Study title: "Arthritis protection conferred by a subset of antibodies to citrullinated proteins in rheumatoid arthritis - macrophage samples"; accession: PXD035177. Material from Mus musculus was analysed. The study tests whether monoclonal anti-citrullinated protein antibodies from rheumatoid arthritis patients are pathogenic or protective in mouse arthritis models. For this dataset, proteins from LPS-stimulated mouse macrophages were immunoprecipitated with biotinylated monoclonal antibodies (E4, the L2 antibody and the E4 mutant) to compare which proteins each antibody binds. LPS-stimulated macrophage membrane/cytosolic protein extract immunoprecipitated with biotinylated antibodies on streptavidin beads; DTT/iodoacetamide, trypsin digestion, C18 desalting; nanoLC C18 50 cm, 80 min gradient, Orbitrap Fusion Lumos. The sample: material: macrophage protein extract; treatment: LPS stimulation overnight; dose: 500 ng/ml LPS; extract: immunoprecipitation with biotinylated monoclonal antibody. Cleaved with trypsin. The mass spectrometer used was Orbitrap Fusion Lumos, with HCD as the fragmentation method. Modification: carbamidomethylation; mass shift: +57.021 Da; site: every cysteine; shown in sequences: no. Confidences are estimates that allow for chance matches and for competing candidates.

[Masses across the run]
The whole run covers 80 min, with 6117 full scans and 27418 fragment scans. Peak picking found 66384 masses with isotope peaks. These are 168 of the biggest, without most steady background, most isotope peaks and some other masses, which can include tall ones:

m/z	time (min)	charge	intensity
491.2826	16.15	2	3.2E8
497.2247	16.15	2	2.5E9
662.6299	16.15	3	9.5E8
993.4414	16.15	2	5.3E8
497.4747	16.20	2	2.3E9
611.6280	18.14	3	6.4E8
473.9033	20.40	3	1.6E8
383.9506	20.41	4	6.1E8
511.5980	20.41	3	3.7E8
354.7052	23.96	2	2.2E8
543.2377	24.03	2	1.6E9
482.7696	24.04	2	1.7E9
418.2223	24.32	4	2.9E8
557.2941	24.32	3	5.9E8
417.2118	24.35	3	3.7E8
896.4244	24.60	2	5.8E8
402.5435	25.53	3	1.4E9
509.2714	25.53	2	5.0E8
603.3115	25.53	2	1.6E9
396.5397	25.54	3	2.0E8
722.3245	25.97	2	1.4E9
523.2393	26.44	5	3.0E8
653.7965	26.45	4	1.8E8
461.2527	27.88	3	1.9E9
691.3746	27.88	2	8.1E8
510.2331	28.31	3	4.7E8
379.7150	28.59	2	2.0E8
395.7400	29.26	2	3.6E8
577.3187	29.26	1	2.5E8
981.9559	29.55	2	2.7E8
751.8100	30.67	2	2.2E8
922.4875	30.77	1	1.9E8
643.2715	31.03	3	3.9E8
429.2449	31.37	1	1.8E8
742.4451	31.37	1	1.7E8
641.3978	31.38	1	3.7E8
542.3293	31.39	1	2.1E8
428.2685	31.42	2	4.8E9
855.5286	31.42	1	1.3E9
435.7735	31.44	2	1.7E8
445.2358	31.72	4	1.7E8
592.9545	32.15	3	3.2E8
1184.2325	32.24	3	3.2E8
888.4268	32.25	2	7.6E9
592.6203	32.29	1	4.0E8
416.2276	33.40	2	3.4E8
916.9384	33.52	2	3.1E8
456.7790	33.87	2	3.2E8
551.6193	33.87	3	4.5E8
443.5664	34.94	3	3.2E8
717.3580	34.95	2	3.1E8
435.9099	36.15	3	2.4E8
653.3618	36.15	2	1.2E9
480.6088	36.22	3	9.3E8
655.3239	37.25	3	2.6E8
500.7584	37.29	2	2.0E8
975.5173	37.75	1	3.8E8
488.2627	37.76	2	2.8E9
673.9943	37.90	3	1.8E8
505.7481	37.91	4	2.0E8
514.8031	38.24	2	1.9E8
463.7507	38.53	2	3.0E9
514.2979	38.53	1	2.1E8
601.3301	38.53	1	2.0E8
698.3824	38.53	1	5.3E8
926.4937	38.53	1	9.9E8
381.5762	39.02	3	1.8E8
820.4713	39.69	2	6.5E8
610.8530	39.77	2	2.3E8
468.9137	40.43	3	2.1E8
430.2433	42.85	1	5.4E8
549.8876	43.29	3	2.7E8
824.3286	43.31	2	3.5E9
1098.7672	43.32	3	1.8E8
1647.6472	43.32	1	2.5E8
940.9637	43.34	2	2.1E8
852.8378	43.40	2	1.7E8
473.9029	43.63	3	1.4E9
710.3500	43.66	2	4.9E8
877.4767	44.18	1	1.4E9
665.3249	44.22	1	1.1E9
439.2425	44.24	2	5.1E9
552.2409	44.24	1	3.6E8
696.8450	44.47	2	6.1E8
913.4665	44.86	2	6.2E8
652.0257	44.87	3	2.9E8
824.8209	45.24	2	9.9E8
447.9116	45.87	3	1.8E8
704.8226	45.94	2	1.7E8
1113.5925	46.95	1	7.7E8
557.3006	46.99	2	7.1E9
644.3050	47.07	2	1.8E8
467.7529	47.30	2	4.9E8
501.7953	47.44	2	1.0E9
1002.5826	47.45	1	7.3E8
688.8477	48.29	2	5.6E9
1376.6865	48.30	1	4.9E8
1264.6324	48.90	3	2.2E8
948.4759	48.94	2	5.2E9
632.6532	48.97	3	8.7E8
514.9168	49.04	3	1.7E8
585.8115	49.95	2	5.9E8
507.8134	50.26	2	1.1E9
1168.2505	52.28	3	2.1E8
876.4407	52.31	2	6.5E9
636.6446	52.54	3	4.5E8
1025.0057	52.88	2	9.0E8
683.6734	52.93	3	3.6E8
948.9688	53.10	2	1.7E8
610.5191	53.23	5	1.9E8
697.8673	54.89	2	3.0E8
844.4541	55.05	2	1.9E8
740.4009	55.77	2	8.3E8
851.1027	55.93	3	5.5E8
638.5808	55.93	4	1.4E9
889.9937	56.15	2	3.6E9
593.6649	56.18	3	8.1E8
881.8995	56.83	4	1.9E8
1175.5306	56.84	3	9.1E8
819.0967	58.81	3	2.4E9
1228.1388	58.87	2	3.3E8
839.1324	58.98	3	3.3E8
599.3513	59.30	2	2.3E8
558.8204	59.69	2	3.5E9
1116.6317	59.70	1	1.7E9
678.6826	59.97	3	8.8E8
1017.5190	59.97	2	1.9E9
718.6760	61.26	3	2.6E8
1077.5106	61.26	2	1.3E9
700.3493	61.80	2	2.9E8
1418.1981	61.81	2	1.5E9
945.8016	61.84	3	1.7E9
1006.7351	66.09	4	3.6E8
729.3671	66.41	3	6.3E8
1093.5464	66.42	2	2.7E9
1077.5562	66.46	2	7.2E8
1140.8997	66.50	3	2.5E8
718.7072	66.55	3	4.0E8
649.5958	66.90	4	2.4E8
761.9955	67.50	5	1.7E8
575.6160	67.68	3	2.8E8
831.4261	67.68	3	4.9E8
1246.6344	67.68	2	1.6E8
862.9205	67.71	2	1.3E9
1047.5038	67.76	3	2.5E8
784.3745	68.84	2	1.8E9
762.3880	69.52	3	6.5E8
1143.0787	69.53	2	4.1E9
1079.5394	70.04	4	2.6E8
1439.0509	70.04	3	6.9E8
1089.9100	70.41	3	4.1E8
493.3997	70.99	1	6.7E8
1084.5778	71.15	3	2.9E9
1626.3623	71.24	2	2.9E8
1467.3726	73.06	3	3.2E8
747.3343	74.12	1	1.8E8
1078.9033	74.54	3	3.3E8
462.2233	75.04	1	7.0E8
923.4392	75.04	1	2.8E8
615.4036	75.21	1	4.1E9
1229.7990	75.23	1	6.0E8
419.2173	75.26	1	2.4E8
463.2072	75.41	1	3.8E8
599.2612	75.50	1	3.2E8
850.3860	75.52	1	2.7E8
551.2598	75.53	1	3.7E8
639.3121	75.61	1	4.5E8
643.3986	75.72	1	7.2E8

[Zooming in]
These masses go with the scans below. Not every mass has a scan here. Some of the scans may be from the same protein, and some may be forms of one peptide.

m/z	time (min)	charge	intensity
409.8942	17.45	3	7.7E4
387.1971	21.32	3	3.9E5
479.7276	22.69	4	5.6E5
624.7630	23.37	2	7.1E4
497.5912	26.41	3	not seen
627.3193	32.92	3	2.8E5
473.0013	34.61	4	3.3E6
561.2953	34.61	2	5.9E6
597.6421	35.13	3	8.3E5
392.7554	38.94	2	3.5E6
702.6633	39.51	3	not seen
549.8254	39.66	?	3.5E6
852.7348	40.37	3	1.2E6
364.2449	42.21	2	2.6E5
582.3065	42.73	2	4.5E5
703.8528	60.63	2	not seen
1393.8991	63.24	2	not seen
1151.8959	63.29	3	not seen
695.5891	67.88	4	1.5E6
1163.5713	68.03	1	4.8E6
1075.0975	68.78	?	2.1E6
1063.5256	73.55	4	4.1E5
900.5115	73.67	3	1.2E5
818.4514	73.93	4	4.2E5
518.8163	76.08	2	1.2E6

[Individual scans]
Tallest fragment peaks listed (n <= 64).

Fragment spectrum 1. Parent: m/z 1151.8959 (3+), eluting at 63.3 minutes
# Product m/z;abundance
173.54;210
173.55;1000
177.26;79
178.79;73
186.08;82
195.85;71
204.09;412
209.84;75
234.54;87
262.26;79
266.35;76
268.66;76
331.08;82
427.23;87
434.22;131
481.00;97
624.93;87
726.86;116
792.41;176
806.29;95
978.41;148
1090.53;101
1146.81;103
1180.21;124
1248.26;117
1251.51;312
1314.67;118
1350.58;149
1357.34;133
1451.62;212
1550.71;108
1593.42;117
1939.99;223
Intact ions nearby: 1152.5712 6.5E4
Peak identities: no ion series assigned
Peptide: no peptide assigned

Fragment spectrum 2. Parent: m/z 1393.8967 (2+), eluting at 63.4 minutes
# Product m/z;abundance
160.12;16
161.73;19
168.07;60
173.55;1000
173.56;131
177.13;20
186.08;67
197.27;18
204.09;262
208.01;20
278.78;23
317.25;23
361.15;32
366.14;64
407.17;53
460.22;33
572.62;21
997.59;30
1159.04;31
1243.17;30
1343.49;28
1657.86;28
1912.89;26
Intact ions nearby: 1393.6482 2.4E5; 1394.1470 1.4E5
Peak identities: no ion series assigned
Peptide: unknown

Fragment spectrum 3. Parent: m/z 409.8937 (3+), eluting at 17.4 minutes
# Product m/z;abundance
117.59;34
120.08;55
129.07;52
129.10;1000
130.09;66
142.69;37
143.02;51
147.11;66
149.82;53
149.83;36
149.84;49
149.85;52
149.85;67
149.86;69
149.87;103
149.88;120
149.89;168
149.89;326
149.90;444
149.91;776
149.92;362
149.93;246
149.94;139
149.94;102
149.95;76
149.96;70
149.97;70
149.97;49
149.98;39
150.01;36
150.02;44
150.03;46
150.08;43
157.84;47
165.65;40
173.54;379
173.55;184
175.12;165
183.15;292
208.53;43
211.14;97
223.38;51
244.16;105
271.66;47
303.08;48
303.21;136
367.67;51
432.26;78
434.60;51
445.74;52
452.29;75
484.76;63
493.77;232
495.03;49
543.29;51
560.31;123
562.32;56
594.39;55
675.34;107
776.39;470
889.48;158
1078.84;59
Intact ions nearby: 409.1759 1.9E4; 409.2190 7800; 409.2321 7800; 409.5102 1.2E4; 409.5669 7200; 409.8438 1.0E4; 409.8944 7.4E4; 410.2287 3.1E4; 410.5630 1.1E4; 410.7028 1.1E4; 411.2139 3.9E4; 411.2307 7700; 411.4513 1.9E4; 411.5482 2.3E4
Peak identities: 175.12 y_1 +R, 303.21 y_2 +K, 432.26 y_3 +E, 560.31 y_4 +Q, 675.34 y_5 +D, 776.39 y_6 +T, 889.48 y_7 +L, 493.77 y_8^2 +P, 452.29 b_4, 543.29 y_4-17, 271.66 y_4-18^2, 484.76 y_8-18^2
Peptide: (ac)-AKPLTDQEKR
ID confidence: 0.55
Other possibilities: AK(ac)PLTDQEKR (prob. 0.45)
Positional isomers that this scan does not fully resolve.
Protein: Glycogen phosphorylase, liver form (Pygl, Q9ET01)

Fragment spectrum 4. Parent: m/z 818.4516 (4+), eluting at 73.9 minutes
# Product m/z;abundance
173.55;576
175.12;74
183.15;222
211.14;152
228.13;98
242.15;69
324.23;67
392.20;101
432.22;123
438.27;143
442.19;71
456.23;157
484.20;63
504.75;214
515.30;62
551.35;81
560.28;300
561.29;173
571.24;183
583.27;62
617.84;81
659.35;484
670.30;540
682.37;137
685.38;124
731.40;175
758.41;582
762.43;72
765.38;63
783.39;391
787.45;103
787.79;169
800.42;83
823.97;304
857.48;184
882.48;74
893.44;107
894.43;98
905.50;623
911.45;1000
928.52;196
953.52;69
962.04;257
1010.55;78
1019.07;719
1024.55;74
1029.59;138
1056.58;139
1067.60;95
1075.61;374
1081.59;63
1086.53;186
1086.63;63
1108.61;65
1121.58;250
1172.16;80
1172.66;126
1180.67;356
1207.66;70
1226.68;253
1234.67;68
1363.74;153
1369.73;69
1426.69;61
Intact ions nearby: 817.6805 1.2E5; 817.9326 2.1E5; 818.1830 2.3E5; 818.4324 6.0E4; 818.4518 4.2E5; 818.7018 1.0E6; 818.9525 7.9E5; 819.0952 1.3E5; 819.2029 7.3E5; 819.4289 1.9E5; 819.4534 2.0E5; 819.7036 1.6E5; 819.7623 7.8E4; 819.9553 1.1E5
Peak identities: 175.12 y_1 +R, 432.22 y_3 +QE, 560.28 y_4 +Q, 659.35 y_5 +V, 758.41 y_6 +V, 857.48 y_7 +V, 928.52 y_8 +A, 1056.58 y_9 +Q, 1226.68 y_11 +GL, 1363.74 y_12 +H, 682.37 y_12^2, 823.97 y_15^2 +GLL, 905.50 y_16^2 +Y, 962.04 y_17^2 +L, 1019.07 y_18^2 +N, 1075.61 y_19^2 +I, 1180.67 y_21^2 +PL, 787.45 y_21^3, 442.19 b_4, 571.24 b_5 +E, 670.30 b_6 +V, 783.39 b_7 +L, 911.45 b_8 +Q, 1121.58 b_10 +PL, 1234.67 b_11 +I, 1207.66 b_22^2, 953.52 y_17-17^2, 1010.55 y_18-17^2, 765.38 b_7-18, 893.44 b_8-18, 183.15 PL-28 internal, 211.14 PL internal, 228.13 IN internal, 242.15 LQ internal, 324.23 PLI internal, 438.27 VLQP internal, 484.20 PQEE internal, 551.35 PLINL internal, 583.27 PQEEV internal, 787.79 y_21^3+i
Peptide: SPQEEVLQPLINLYGLLHGLQAVVVQQER
ID confidence: 0.85
Other possibilities: PSQEEVLQPLINLYGLLHGLQAVVVQQER (prob. 0.15)
These differ by one swap of neighbours.
Protein: Rho guanine nucleotide exchange factor 2 (Arhgef2, Q60875)

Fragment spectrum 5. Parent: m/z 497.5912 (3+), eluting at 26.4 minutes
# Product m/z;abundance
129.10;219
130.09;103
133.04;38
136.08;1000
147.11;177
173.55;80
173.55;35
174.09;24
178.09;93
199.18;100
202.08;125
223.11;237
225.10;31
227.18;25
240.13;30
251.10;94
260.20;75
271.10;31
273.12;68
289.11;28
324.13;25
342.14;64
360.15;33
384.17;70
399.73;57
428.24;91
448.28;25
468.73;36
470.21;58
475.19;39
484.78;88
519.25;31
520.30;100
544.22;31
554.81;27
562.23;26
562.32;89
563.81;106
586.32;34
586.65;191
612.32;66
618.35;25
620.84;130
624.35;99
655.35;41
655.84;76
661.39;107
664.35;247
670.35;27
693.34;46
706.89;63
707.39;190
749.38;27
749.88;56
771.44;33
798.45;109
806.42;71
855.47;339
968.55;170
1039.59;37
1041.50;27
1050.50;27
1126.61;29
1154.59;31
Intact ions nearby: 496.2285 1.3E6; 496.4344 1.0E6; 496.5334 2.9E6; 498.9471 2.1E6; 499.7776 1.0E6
Peak identities: 147.11 y_1 +K, 260.20 y_2 +I, 448.28 y_4 +ST, 562.32 y_5 +N, 661.39 y_6 +V, 798.45 y_7 +H, 399.73 y_7^2, 855.47 y_8 +G, 428.24 y_8^2, 968.55 y_9 +L, 484.78 y_9^2, 1039.59 y_10 +A, 520.30 y_10^2, 1126.61 y_11 +S, 563.81 y_11^2, 620.84 y_12^2 +N, 664.35 y_13^2 +S, 251.10 b_2 +YS, 129.10 y_1-18, 130.09 y_1-17, 554.81 y_11-18^2, 612.32 y_12-17^2, 655.35 y_13-18^2, 655.84 y_13-17^2, 223.11 a_2, 174.09 SN-28 internal, 202.08 SN internal, 271.10 SNS-18 internal, 273.12 NSA internal, 289.11 SNS internal, 360.15 SNSA internal, 136.08 imm(Y)
Peptide: YSNSALGHVNSTIK
ID confidence: 0.99
Protein: Reticulon-4 (Rtn4, Q99P72)

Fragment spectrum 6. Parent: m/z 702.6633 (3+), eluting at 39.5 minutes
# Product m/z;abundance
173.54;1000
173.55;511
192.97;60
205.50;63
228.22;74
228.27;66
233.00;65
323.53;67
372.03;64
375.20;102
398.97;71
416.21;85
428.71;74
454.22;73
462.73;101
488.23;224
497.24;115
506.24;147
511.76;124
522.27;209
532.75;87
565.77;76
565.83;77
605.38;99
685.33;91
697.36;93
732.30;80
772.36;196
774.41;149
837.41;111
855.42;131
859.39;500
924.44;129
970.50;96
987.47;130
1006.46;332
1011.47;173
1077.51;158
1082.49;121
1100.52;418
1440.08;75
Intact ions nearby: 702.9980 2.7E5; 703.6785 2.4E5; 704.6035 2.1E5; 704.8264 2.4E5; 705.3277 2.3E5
Peak identities: 375.20 y_3 +NNK, 522.27 y_4 +F, 685.33 y_5 +Y, 772.36 y_6 +S, 859.39 y_7 +S, 1006.46 y_8 +F, 1077.51 y_9 +A, 416.21 b_4, 855.42 b_9, 1100.52 b_12 +SSA, 837.41 b_9-18, 924.44 b_10-18, 462.73 b_10-18^2, 1011.47 b_11-18, 506.24 b_11-18^2
Peptide: KGETPPSGTSSAFSSYFNNK
ID confidence: 0.99
Protein: Disabled homolog 2 (Dab2, P98078)

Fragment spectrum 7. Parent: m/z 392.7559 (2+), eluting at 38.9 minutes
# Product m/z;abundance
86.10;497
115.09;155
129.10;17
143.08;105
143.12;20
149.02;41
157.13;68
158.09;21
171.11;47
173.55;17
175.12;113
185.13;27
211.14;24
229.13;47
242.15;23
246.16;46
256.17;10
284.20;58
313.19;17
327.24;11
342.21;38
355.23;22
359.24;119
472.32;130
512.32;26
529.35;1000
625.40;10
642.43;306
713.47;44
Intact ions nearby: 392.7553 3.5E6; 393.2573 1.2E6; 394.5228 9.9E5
Peak identities: 175.12 y_1 +R, 246.16 y_2 +A, 359.24 y_3 +L, 472.32 y_4 +I, 529.35 y_5 +G, 642.43 y_6 +L, 713.47 y_7 +A, 143.08 b_2 +AA, 256.17 b_3 +L, 313.19 b_4 +G, 158.09 y_1-17, 229.13 y_2-17, 342.21 y_3-17, 512.32 y_5-17, 625.40 y_6-17, 115.09 a_2, 143.12 LG-28 internal, 157.13 AL-28 internal, 171.11 LG internal, 185.13 AL internal, 242.15 ALG internal, 284.20 LGI internal, 355.23 ALGI internal, 86.10 imm(L/I)
Peptide: AALGILAR
ID confidence: 0.99
Protein: Uncharacterized protein (Kcnmb4os2, Q9CUD7)

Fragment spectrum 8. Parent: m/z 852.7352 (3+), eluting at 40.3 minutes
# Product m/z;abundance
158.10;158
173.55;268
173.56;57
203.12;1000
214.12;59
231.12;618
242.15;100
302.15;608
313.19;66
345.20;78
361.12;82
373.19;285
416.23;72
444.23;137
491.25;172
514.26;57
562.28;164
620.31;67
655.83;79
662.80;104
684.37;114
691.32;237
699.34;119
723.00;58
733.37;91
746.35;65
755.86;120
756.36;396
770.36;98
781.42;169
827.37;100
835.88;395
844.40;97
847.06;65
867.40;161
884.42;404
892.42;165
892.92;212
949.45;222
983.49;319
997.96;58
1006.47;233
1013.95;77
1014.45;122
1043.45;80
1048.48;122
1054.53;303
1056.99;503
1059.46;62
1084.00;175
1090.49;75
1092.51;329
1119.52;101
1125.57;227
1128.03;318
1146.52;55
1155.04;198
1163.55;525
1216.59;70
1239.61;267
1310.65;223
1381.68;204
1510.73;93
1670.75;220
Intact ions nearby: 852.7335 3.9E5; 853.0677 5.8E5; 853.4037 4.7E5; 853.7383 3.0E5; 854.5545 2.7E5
Peak identities: 491.25 y_4, 562.28 y_5 +A, 699.34 y_6 +H, 756.36 y_7 +G, 884.42 y_8 +Q, 983.49 y_9 +V, 1054.53 y_10 +A, 1125.57 y_11 +A, 1239.61 y_12 +N, 620.31 y_12^2, 1310.65 y_13 +A, 655.83 y_13^2, 1381.68 y_14 +A, 1510.73 y_15 +E, 755.86 y_15^2, 1670.75 y_16 +C, 835.88 y_16^2, 892.42 y_17^2 +L, 949.45 y_18^2 +N, 1006.47 y_19^2 +N, 1056.99 y_20^2 +T, 1092.51 y_21^2 +A, 1128.03 y_22^2 +A, 1163.55 y_23^2 +A, 231.12 b_2 +MV, 302.15 b_3 +A, 373.19 b_4 +A, 444.23 b_5 +A, 997.96 b_20^2, 867.40 y_8-17, 827.37 y_16-17^2, 1048.48 y_20-17^2, 1084.00 y_21-17^2, 1119.52 y_22-17^2, 1155.04 y_23-17^2, 203.12 a_2, 345.20 a_4, 416.23 a_5, 847.06 precursor-17^3, 214.12 AAA internal, 242.15 VAA internal, 313.19 VAAA internal, 361.12 CEA internal, 892.92 y_17^2+i
Peptide: MVAAATNNLCEAANAAVQGHASQEK
ID confidence: 0.99
Protein: Talin-1 (Tln1, P26039)

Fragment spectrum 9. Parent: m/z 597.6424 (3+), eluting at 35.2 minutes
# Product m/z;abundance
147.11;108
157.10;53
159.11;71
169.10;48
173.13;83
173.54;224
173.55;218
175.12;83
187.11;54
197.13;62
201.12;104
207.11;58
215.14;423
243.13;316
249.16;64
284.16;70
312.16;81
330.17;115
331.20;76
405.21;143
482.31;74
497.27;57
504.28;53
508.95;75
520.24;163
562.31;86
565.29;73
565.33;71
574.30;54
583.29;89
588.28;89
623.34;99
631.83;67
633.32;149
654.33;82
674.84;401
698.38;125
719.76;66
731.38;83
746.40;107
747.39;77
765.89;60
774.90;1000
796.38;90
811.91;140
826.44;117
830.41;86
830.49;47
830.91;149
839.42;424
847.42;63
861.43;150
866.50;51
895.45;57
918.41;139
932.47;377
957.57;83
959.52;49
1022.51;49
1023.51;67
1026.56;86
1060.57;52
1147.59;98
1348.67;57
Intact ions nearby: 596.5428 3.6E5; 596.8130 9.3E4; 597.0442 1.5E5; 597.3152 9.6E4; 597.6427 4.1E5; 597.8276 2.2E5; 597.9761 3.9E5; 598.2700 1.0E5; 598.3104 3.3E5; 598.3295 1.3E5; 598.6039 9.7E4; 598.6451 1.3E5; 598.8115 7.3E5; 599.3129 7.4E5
Peak identities: 175.12 y_1 +R, 405.21 y_3 +TE, 520.24 y_4 +D, 633.32 y_5 +I, 746.40 y_6 +L, 861.43 y_7 +D, 932.47 y_8 +A, 1060.57 y_9 +K, 1147.59 y_10 +S, 574.30 y_10^2, 1348.67 y_12 +SN, 674.84 y_12^2, 731.38 y_13^2 +I, 774.90 y_14^2 +S, 839.42 y_15^2 +E, 243.13 b_2 +IE, 330.17 b_3 +S, 765.89 y_14-18^2, 830.41 y_15-18^2, 312.16 b_3-18, 215.14 a_2, 173.13 SI-28 internal, 201.12 SI internal, 830.91 y_15-18^2+i
Peptide: IESISNSKADLIDTER
ID confidence: 0.99
Protein: Macrophage scavenger receptor types I and II (Msr1, P30204)

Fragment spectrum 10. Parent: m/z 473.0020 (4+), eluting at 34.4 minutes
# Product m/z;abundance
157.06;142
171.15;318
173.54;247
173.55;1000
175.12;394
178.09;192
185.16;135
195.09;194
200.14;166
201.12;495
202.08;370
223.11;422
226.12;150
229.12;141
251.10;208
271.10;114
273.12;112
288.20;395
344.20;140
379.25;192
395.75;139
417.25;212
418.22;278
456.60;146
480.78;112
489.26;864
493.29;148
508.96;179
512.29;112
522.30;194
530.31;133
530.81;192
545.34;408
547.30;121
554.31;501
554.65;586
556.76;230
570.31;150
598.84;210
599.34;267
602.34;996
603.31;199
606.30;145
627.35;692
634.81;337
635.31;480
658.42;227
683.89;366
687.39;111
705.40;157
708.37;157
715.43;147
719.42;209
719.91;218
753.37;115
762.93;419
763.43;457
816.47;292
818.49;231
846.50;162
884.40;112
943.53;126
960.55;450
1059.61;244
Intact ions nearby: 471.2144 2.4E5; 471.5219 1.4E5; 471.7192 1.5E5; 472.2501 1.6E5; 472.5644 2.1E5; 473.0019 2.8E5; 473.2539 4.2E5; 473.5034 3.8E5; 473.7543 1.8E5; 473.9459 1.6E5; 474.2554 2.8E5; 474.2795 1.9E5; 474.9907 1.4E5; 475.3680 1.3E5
Relative to scan 5, this peptide measures about 398.23 Da heavier. Shared peaks include that scan's b_2. Shifted by that mass: that scan's y_1 to 545.34 (y_4 here), y_2 to 658.42 (y_5 here), y_4 to 846.50 (y_7 here), y_5 to 960.55 (y_8 here), y_6 to 1059.61 (y_9 here).
Peak identities: 175.12 y_1 +R, 288.20 y_2 +L, 417.25 y_3 +E, 545.34 y_4 +K, 658.42 y_5 +I, 846.50 y_7 +ST, 960.55 y_8 +N, 480.78 y_8^2, 1059.61 y_9 +V, 530.31 y_9^2, 598.84 y_10^2 +H, 627.35 y_11^2 +G, 683.89 y_12^2 +L, 719.42 y_13^2 +A, 762.93 y_14^2 +S, 508.96 y_14^3, 251.10 b_2 +YS, 943.53 y_8-17, 556.76 b_11-18^2, 223.11 a_2, 273.12 NSA internal, 599.34 y_10^2+i, 763.43 y_14^2+i
Peptide: YSNSALGHVNSTIKELR
ID confidence: 0.99
Protein: Reticulon-4 (Rtn4, Q99P72)

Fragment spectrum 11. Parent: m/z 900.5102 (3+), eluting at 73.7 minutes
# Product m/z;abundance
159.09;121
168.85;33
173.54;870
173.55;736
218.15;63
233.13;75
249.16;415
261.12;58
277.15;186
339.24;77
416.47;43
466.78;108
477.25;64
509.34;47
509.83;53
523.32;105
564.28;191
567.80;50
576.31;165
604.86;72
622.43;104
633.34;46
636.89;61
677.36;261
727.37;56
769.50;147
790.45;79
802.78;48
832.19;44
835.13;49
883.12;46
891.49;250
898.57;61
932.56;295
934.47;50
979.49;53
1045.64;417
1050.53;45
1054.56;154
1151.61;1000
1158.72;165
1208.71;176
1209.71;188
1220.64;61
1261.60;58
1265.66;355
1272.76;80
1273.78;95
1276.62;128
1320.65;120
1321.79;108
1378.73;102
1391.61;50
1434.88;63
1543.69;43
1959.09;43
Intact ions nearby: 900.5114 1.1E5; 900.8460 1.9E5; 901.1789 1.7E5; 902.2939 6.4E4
Peak identities: 218.15 y_2 +AK, 477.25 y_4 +CV, 564.28 y_5 +S, 677.36 y_6 +L, 790.45 y_7 +I, 891.49 y_8 +T, 1054.56 y_9 +Y, 1151.61 y_10 +P, 576.31 y_10^2, 1265.66 y_11 +N, 633.34 y_11^2, 1378.73 y_12 +L, 277.15 b_2 +YI, 898.57 b_8, 1045.64 b_9 +F, 523.32 b_9^2, 1208.71 b_10 +Y, 604.86 b_10^2, 1321.79 b_11 +L, 1434.88 b_12 +L, 249.16 a_2, 233.13 PY-28 internal, 261.12 PY internal, 339.24 PLK internal, 509.34 PLKVA internal, 622.43 PLKVAL internal, 1209.71 b_10+i
Peptide: YIPLKVALFYLLNPYTILSCVAK
ID confidence: 0.99
Protein: Phosphatidylinositol glycan anchor biosynthesis, class U (Pigu, Q3TAA8)

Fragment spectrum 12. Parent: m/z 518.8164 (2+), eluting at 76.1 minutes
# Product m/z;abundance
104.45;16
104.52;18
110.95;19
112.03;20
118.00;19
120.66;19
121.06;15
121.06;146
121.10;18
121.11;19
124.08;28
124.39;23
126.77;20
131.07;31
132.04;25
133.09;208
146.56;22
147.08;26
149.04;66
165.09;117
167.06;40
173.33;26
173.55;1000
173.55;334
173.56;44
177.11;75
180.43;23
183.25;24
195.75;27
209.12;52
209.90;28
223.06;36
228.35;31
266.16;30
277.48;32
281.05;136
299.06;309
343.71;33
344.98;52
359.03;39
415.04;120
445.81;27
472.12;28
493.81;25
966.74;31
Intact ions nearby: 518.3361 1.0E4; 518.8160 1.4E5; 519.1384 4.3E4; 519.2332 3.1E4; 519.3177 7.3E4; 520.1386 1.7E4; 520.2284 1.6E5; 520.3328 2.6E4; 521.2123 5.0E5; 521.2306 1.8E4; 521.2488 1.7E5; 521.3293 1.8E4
Peak identities: no ion series assigned
Peptide: not identified

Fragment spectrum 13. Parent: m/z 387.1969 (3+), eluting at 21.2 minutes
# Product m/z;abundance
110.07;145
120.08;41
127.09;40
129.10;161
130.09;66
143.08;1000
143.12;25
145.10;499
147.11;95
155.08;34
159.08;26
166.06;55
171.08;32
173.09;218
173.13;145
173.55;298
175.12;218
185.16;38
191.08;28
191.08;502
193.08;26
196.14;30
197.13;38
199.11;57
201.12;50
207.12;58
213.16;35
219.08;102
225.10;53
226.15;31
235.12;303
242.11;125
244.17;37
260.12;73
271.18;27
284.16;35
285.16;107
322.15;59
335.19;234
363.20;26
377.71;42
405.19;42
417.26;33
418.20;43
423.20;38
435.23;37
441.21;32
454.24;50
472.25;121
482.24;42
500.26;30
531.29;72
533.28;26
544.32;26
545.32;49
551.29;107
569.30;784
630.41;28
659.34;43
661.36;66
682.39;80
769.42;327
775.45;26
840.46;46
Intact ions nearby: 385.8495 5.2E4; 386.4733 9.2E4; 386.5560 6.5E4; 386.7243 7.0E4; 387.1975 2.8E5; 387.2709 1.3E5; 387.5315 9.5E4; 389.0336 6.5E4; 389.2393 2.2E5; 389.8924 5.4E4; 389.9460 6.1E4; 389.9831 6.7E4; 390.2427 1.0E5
Peak identities: 147.11 y_1 +K, 335.19 y_3 +ST, 472.25 y_4 +H, 569.30 y_5 +P, 285.16 y_5^2, 682.39 y_6 +L, 769.42 y_7 +S, 840.46 y_8 +A, 219.08 b_2 +SM, 129.10 y_1-18, 130.09 y_1-17, 454.24 y_4-18, 551.29 y_5-18, 191.08 a_2, 242.11 TAS-18 internal, 260.12 TAS internal, 322.15 PHS internal, 423.20 PHST internal, 435.23 SLPH internal, 110.07 imm(H)
Peptide: SMTASLPHSTK
ID confidence: 0.99
Protein: Macrophage scavenger receptor types I and II (Msr1, P30204)

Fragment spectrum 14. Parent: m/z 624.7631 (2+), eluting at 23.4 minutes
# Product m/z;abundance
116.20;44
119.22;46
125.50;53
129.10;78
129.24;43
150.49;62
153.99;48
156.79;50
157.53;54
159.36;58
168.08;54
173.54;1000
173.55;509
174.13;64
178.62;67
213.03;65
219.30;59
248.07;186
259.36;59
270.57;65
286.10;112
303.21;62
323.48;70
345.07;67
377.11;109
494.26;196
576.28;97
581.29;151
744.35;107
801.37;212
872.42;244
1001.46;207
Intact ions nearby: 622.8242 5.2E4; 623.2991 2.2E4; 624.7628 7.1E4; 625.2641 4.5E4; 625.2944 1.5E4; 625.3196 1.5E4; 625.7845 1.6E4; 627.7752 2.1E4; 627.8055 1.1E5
Peak identities: 494.26 y_4, 581.29 y_5 +S, 744.35 y_6 +Y, 801.37 y_7 +G, 872.42 y_8 +A, 1001.46 y_9 +E, 248.07 b_2 +SC, 377.11 b_3 +E, 129.10 y_1-18
Peptide: SCEAGYSPSYK
ID confidence: 0.99
Protein: Cathepsin B (Ctsb, P10605)

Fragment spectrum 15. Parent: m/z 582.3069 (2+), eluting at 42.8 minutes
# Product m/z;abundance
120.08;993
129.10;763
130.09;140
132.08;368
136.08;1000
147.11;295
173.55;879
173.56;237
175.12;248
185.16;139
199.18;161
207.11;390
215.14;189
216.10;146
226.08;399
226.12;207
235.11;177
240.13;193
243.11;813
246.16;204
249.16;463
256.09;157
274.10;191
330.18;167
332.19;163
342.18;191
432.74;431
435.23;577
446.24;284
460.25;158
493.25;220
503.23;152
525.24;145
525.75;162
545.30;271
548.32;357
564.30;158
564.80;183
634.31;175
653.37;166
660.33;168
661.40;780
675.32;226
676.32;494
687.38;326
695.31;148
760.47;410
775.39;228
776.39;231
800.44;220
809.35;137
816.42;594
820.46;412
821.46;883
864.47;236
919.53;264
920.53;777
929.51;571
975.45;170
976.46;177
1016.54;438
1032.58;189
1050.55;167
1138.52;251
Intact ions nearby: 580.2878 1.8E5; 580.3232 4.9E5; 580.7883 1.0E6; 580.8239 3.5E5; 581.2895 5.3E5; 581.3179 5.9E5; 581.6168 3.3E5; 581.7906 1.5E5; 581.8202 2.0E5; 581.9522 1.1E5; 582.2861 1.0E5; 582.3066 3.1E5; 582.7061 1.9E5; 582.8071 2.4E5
Peak identities: 147.11 y_1 +K, 332.19 y_3 +AN, 460.25 y_4 +Q, 687.38 y_6 +NL, 816.42 y_7 +E, 929.51 y_8 +L, 1016.54 y_9 +S, 235.11 b_2 +FS, 129.10 y_1-18, 130.09 y_1-17, 330.18 b_3-18, 207.11 a_2, 120.08 imm(F)
Peptide: FSLENLQANK
ID confidence: 0.99
Protein: E3 ubiquitin-protein ligase TRIM34A (Trim34a, Q99PP6) (or a close relative)
Likely co-fragmented peptide: YLAEKYEWDVAEAR, charge 3, m/z 581.62; its peaks: 175.12 y_1, 246.16 y_2, 446.24 y_4, 545.30 y_5, 660.33 y_6, 975.45 y_8, 1138.52 y_9

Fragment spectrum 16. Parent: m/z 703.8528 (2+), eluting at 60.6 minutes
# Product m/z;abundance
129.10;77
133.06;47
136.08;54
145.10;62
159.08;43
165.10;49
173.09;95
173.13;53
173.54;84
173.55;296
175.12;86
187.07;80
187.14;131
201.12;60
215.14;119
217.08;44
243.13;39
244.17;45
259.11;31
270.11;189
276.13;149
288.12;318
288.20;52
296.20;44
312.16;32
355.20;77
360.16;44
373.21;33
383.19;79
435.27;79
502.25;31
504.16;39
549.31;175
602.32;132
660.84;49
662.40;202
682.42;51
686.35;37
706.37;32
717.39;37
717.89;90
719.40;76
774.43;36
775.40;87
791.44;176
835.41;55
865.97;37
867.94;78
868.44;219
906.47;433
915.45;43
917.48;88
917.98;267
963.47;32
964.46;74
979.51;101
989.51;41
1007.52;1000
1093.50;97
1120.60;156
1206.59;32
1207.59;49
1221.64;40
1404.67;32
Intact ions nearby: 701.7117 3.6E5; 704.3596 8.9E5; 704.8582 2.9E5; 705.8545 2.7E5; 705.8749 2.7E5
Peak identities: 175.12 y_1 +R, 288.20 y_2 +L, 706.37 y_5 +TMW, 835.41 y_6 +E, 964.46 y_7 +E, 1093.50 y_8 +E, 1206.59 y_9 +L, 201.12 b_2 +LS, 296.20 b_3-18, 173.13 a_2
Peptide: LSLEEETMWLR
ID confidence: 0.90
Protein: N-alpha-acetyltransferase 25, NatB auxiliary subunit (Naa25, Q8BWZ3)

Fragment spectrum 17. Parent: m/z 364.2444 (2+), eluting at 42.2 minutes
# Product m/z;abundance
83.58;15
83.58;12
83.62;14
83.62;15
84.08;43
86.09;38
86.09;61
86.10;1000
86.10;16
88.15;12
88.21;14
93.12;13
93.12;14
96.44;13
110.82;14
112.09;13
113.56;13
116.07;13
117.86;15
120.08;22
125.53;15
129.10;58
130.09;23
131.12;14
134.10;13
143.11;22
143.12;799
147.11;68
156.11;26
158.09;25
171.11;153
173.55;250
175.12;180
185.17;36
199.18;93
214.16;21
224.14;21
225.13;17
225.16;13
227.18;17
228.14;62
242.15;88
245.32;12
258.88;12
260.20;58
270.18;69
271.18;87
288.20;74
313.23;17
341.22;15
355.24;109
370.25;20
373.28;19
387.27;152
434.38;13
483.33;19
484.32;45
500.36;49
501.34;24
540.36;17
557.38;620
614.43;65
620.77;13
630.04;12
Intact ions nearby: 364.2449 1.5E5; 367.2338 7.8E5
Peak identities: 175.12 y_1 +R, 288.20 y_2 +I, 387.27 y_3 +V, 500.36 y_4 +L, 557.38 y_5 +G, 171.11 b_2 +GL, 228.14 b_3 +G, 341.22 b_4 +L, 158.09 y_1-17, 271.18 y_2-17, 370.25 y_3-17, 483.33 y_4-17, 540.36 y_5-17, 143.12 a_2, 313.23 a_4, 355.24 precursor-18^2, 270.18 GLV internal, 86.10 imm(L/I), 112.09 imm(R-17)
Peptide: GLGLVIR
ID confidence: 0.95
Protein: Stalled ribosome sensor GCN1 (Gcn1, E9PVA8) (or a close relative)

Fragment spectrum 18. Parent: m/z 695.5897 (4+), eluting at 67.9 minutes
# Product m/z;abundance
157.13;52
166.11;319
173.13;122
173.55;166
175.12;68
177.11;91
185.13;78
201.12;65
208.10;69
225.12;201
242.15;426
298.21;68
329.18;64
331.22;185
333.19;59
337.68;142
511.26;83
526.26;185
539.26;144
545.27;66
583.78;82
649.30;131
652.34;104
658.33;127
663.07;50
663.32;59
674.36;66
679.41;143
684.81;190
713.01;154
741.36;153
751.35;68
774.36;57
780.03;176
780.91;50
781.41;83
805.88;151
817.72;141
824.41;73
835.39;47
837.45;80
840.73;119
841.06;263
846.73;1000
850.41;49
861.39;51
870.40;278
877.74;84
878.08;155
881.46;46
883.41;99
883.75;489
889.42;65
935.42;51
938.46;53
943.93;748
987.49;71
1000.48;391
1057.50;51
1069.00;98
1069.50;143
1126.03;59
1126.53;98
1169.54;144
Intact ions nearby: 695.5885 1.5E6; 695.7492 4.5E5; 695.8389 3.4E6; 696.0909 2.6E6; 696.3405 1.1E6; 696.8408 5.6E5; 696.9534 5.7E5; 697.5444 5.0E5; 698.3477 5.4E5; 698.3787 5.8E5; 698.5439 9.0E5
Peak identities: 175.12 y_1 +R, 331.22 y_2 +R, 166.11 y_2^2, 674.36 y_5 +EVD, 337.68 y_5^2, 526.26 y_8^2 +VYD, 583.78 y_9^2 +D, 649.30 y_10^2 +M, 684.81 y_11^2 +A, 741.36 y_12^2 +L, 805.88 y_13^2 +E, 870.40 y_14^2 +E, 943.93 y_15^2 +F, 1000.48 y_16^2 +L, 1069.00 y_17^2 +H, 713.01 y_17^3, 1126.03 y_18^2 +N, 1169.54 y_19^2 +S, 780.03 y_19^3, 817.72 y_20^3 +L, 846.73 y_21^3 +S, 889.42 y_22^3 +Q, 242.15 b_2 +LQ, 329.18 b_3 +S, 935.42 y_7-17, 861.39 y_14-18^2, 225.12 b_2-17, 157.13 LA-28 internal, 173.13 SL-28 internal, 185.13 LA internal, 201.12 SL internal, 1069.50 y_17^2+i, 1126.53 y_18^2+i
Peptide: LQSLSNHLFEELAMDVYDEVDRR
ID confidence: 0.99
Protein: ARF GTPase-activating protein GIT2 (Git2, Q9JLQ2)

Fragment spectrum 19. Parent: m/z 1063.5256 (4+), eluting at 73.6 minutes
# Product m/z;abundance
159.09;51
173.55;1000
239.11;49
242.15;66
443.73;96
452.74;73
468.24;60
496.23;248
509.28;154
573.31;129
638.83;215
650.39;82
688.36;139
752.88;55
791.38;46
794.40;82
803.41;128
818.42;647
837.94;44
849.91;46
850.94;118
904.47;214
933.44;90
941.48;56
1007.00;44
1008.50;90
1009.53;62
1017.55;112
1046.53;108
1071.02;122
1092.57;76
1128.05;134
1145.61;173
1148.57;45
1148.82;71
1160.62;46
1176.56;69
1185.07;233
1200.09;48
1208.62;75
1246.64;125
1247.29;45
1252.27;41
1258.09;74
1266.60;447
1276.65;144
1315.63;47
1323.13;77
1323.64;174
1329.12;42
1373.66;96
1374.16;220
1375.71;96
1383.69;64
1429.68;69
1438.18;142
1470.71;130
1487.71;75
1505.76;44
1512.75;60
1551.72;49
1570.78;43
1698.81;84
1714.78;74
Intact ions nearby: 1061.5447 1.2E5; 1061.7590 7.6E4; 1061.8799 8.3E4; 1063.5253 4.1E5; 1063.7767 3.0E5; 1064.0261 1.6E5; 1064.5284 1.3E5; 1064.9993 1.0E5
Peak identities: 818.42 y_8, 933.44 y_9 +D, 1046.53 y_10 +L, 1246.64 y_12 +SL, 1383.69 y_13 +H, 1512.75 y_14 +E, 1698.81 y_15 +W, 849.91 y_15^2, 1007.00 y_18^2 +NSI, 1071.02 y_20^2 +GA, 1128.05 y_21^2 +N, 1185.07 y_22^2 +N, 1266.60 y_23^2 +Y, 1323.13 y_24^2 +L, 1373.66 y_25^2 +T, 1438.18 y_26^2 +E, 1487.71 y_27^2 +V, 1252.27 y_34^3, 239.11 b_2 +HT, 496.23 b_4 +AW, 791.38 b_7 +PPT, 904.47 b_8 +L, 452.74 b_8^2, 1017.55 b_9 +L, 509.28 b_9^2, 1145.61 b_10 +Q, 573.31 b_10^2, 1276.65 b_11 +M, 638.83 b_11^2, 1375.71 b_12 +V, 688.36 b_12^2, 752.88 b_13^2 +E, 803.41 b_14^2 +T, 941.48 b_16^2 +LY, 1176.56 b_21^2, 1258.09 y_23-17^2, 1429.68 y_26-17^2, 443.73 b_8-18^2, 794.40 b_14-18^2, 850.94 b_15-18^2, 468.24 a_4, 242.15 LQ internal, 650.39 PPTLLQ internal, 159.09 imm(W), 1323.64 y_24^2+i, 1374.16 y_25^2+i
Peptide: HTAWPPTLLQMVETLYNNGANSIWEHSLLDPASIMSGR with an M+1 precursor
ID confidence: 0.99
Protein: ARF GTPase-activating protein GIT2 (Git2, Q9JLQ2)

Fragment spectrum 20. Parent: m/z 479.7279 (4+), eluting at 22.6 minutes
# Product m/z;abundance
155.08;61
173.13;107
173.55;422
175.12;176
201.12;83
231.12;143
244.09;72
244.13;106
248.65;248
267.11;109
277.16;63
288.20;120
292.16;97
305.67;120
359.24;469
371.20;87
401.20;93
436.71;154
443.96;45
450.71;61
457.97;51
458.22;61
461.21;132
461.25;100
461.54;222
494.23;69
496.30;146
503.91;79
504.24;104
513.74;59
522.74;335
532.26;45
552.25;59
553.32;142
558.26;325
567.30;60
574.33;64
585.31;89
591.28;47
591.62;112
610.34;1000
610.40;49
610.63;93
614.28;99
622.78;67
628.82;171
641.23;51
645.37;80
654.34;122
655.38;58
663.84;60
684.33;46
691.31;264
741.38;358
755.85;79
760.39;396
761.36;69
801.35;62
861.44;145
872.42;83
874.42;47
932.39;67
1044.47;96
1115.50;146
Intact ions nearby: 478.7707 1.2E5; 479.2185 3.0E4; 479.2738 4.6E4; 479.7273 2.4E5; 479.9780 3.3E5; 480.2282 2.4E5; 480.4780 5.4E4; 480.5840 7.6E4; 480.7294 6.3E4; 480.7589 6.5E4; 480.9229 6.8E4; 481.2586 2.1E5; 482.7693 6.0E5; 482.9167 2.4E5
Peak identities: 175.12 y_1 +R, 288.20 y_2 +I, 359.24 y_3 +A, 496.30 y_4 +H, 248.65 y_4^2, 553.32 y_5 +G, 277.16 y_5^2, 610.34 y_6 +G, 305.67 y_6^2, 741.38 y_7 +M, 371.20 y_7^2, 494.23 y_9^2 +DM, 1115.50 y_11 +AG, 558.26 y_11^2, 622.78 y_12^2 +E, 691.31 y_13^2 +H, 461.21 y_13^3, 503.91 y_14^3 +K, 591.28 y_16^3 +VY, 457.97 y_17^4 +G, 244.13 b_3 +SGV, 401.20 b_7^2, 872.42 b_8 +A, 436.71 b_8^2, 1044.47 b_10 +GD, 522.74 b_10^2, 654.34 b_6-18, 513.74 b_10-18^2, 244.09 AGD internal, 267.11 HE internal, 292.16 YK internal, 458.22 y_17^4+i, 461.54 y_13^3+i, 504.24 y_14^3+i
Peptide: SGVYKHEAGDMMGGHAIR
ID confidence: 0.99
Protein: Cathepsin B (Ctsb, P10605)

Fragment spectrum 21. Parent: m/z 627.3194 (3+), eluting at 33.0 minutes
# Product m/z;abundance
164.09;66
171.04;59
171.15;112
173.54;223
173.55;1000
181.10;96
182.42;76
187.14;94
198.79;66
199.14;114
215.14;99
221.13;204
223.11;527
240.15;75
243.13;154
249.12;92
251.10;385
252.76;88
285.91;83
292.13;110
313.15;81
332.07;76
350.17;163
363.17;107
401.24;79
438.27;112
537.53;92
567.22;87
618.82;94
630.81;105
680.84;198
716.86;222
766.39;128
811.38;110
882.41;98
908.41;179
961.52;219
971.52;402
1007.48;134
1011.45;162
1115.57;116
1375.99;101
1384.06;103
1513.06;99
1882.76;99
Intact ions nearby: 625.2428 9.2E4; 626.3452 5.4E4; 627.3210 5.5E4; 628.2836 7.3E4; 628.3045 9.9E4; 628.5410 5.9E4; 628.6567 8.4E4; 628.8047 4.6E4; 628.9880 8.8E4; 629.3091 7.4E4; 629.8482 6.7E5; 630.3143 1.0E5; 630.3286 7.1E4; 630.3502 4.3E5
Peak identities: 438.27 y_3 +YKK, 971.52 y_8, 1115.57 y_10 +GS, 680.84 y_13^2 +GST, 251.10 b_2 +SY, 350.17 b_3 +V, 223.11 a_2
Peptide: SYVVAGSTGSPSVSYYKK
ID confidence: 0.90
Protein: Phosphoinositide 3-kinase regulatory subunit 4 (Pik3r4, Q8VD65)

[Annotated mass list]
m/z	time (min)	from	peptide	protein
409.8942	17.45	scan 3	(ac)-AKPLTDQEKR (site uncertain)	Pygl
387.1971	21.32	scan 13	SMTASLPHSTK	Msr1
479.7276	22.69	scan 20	SGVYKHEAGDMMGGHAIR	Ctsb
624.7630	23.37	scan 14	SCEAGYSPSYK	Ctsb
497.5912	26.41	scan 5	YSNSALGHVNSTIK	Rtn4
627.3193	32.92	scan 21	SYVVAGSTGSPSVSYYKK	Pik3r4
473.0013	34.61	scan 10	YSNSALGHVNSTIKELR	Rtn4
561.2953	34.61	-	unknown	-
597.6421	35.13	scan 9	IESISNSKADLIDTER	Msr1
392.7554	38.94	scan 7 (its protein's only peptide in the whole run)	AALGILAR	Kcnmb4os2 (rests on one peptide)
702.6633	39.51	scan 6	KGETPPSGTSSAFSSYFNNK	Dab2
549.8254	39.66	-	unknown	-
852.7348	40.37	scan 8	MVAAATNNLCEAANAAVQGHASQEK	Tln1
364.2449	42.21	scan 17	GLGLVIR	Gcn1 (or a close relative)
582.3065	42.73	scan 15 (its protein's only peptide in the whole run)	FSLENLQANK	Trim34a (or a close relative) (rests on one peptide)
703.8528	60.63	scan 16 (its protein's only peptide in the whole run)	LSLEEETMWLR	Naa25 (rests on one peptide)
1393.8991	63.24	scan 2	unknown	-
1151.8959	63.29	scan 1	unknown	-
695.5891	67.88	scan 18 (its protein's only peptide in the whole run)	LQSLSNHLFEELAMDVYDEVDRR	Git2 (rests on one peptide)
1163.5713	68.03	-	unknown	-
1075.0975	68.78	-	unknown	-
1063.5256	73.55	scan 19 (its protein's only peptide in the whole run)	HTAWPPTLLQMVETLYNNGANSIWEHSLLDPASIMSGR with an M+1 precursor	Git2 (rests on one peptide)
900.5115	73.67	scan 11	YIPLKVALFYLLNPYTILSCVAK	Pigu
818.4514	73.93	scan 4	SPQEEVLQPLINLYGLLHGLQAVVVQQER	Arhgef2
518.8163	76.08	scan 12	unknown	-

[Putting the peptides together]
- Scans 5 and 10: 2 peptides of Reticulon-4 (Rtn4, Q99P72). These scans cover residues 1061-1077 of its 1162 residues.
- Scans 9 and 13: 2 peptides of Macrophage scavenger receptor types I and II (Msr1, P30204). These scans cover residues 32-42 and 129-144 of its 458 residues.
- Scans 14 and 20: 2 peptides of Cathepsin B (Ctsb, P10605). These scans cover residues 210-220 and 264-281 of its 339 residues.
- Scans 18 and 19: 2 peptides of ARF GTPase-activating protein GIT2 (Git2, Q9JLQ2). These scans cover residues 53-90 and 269-291 of its 708 residues.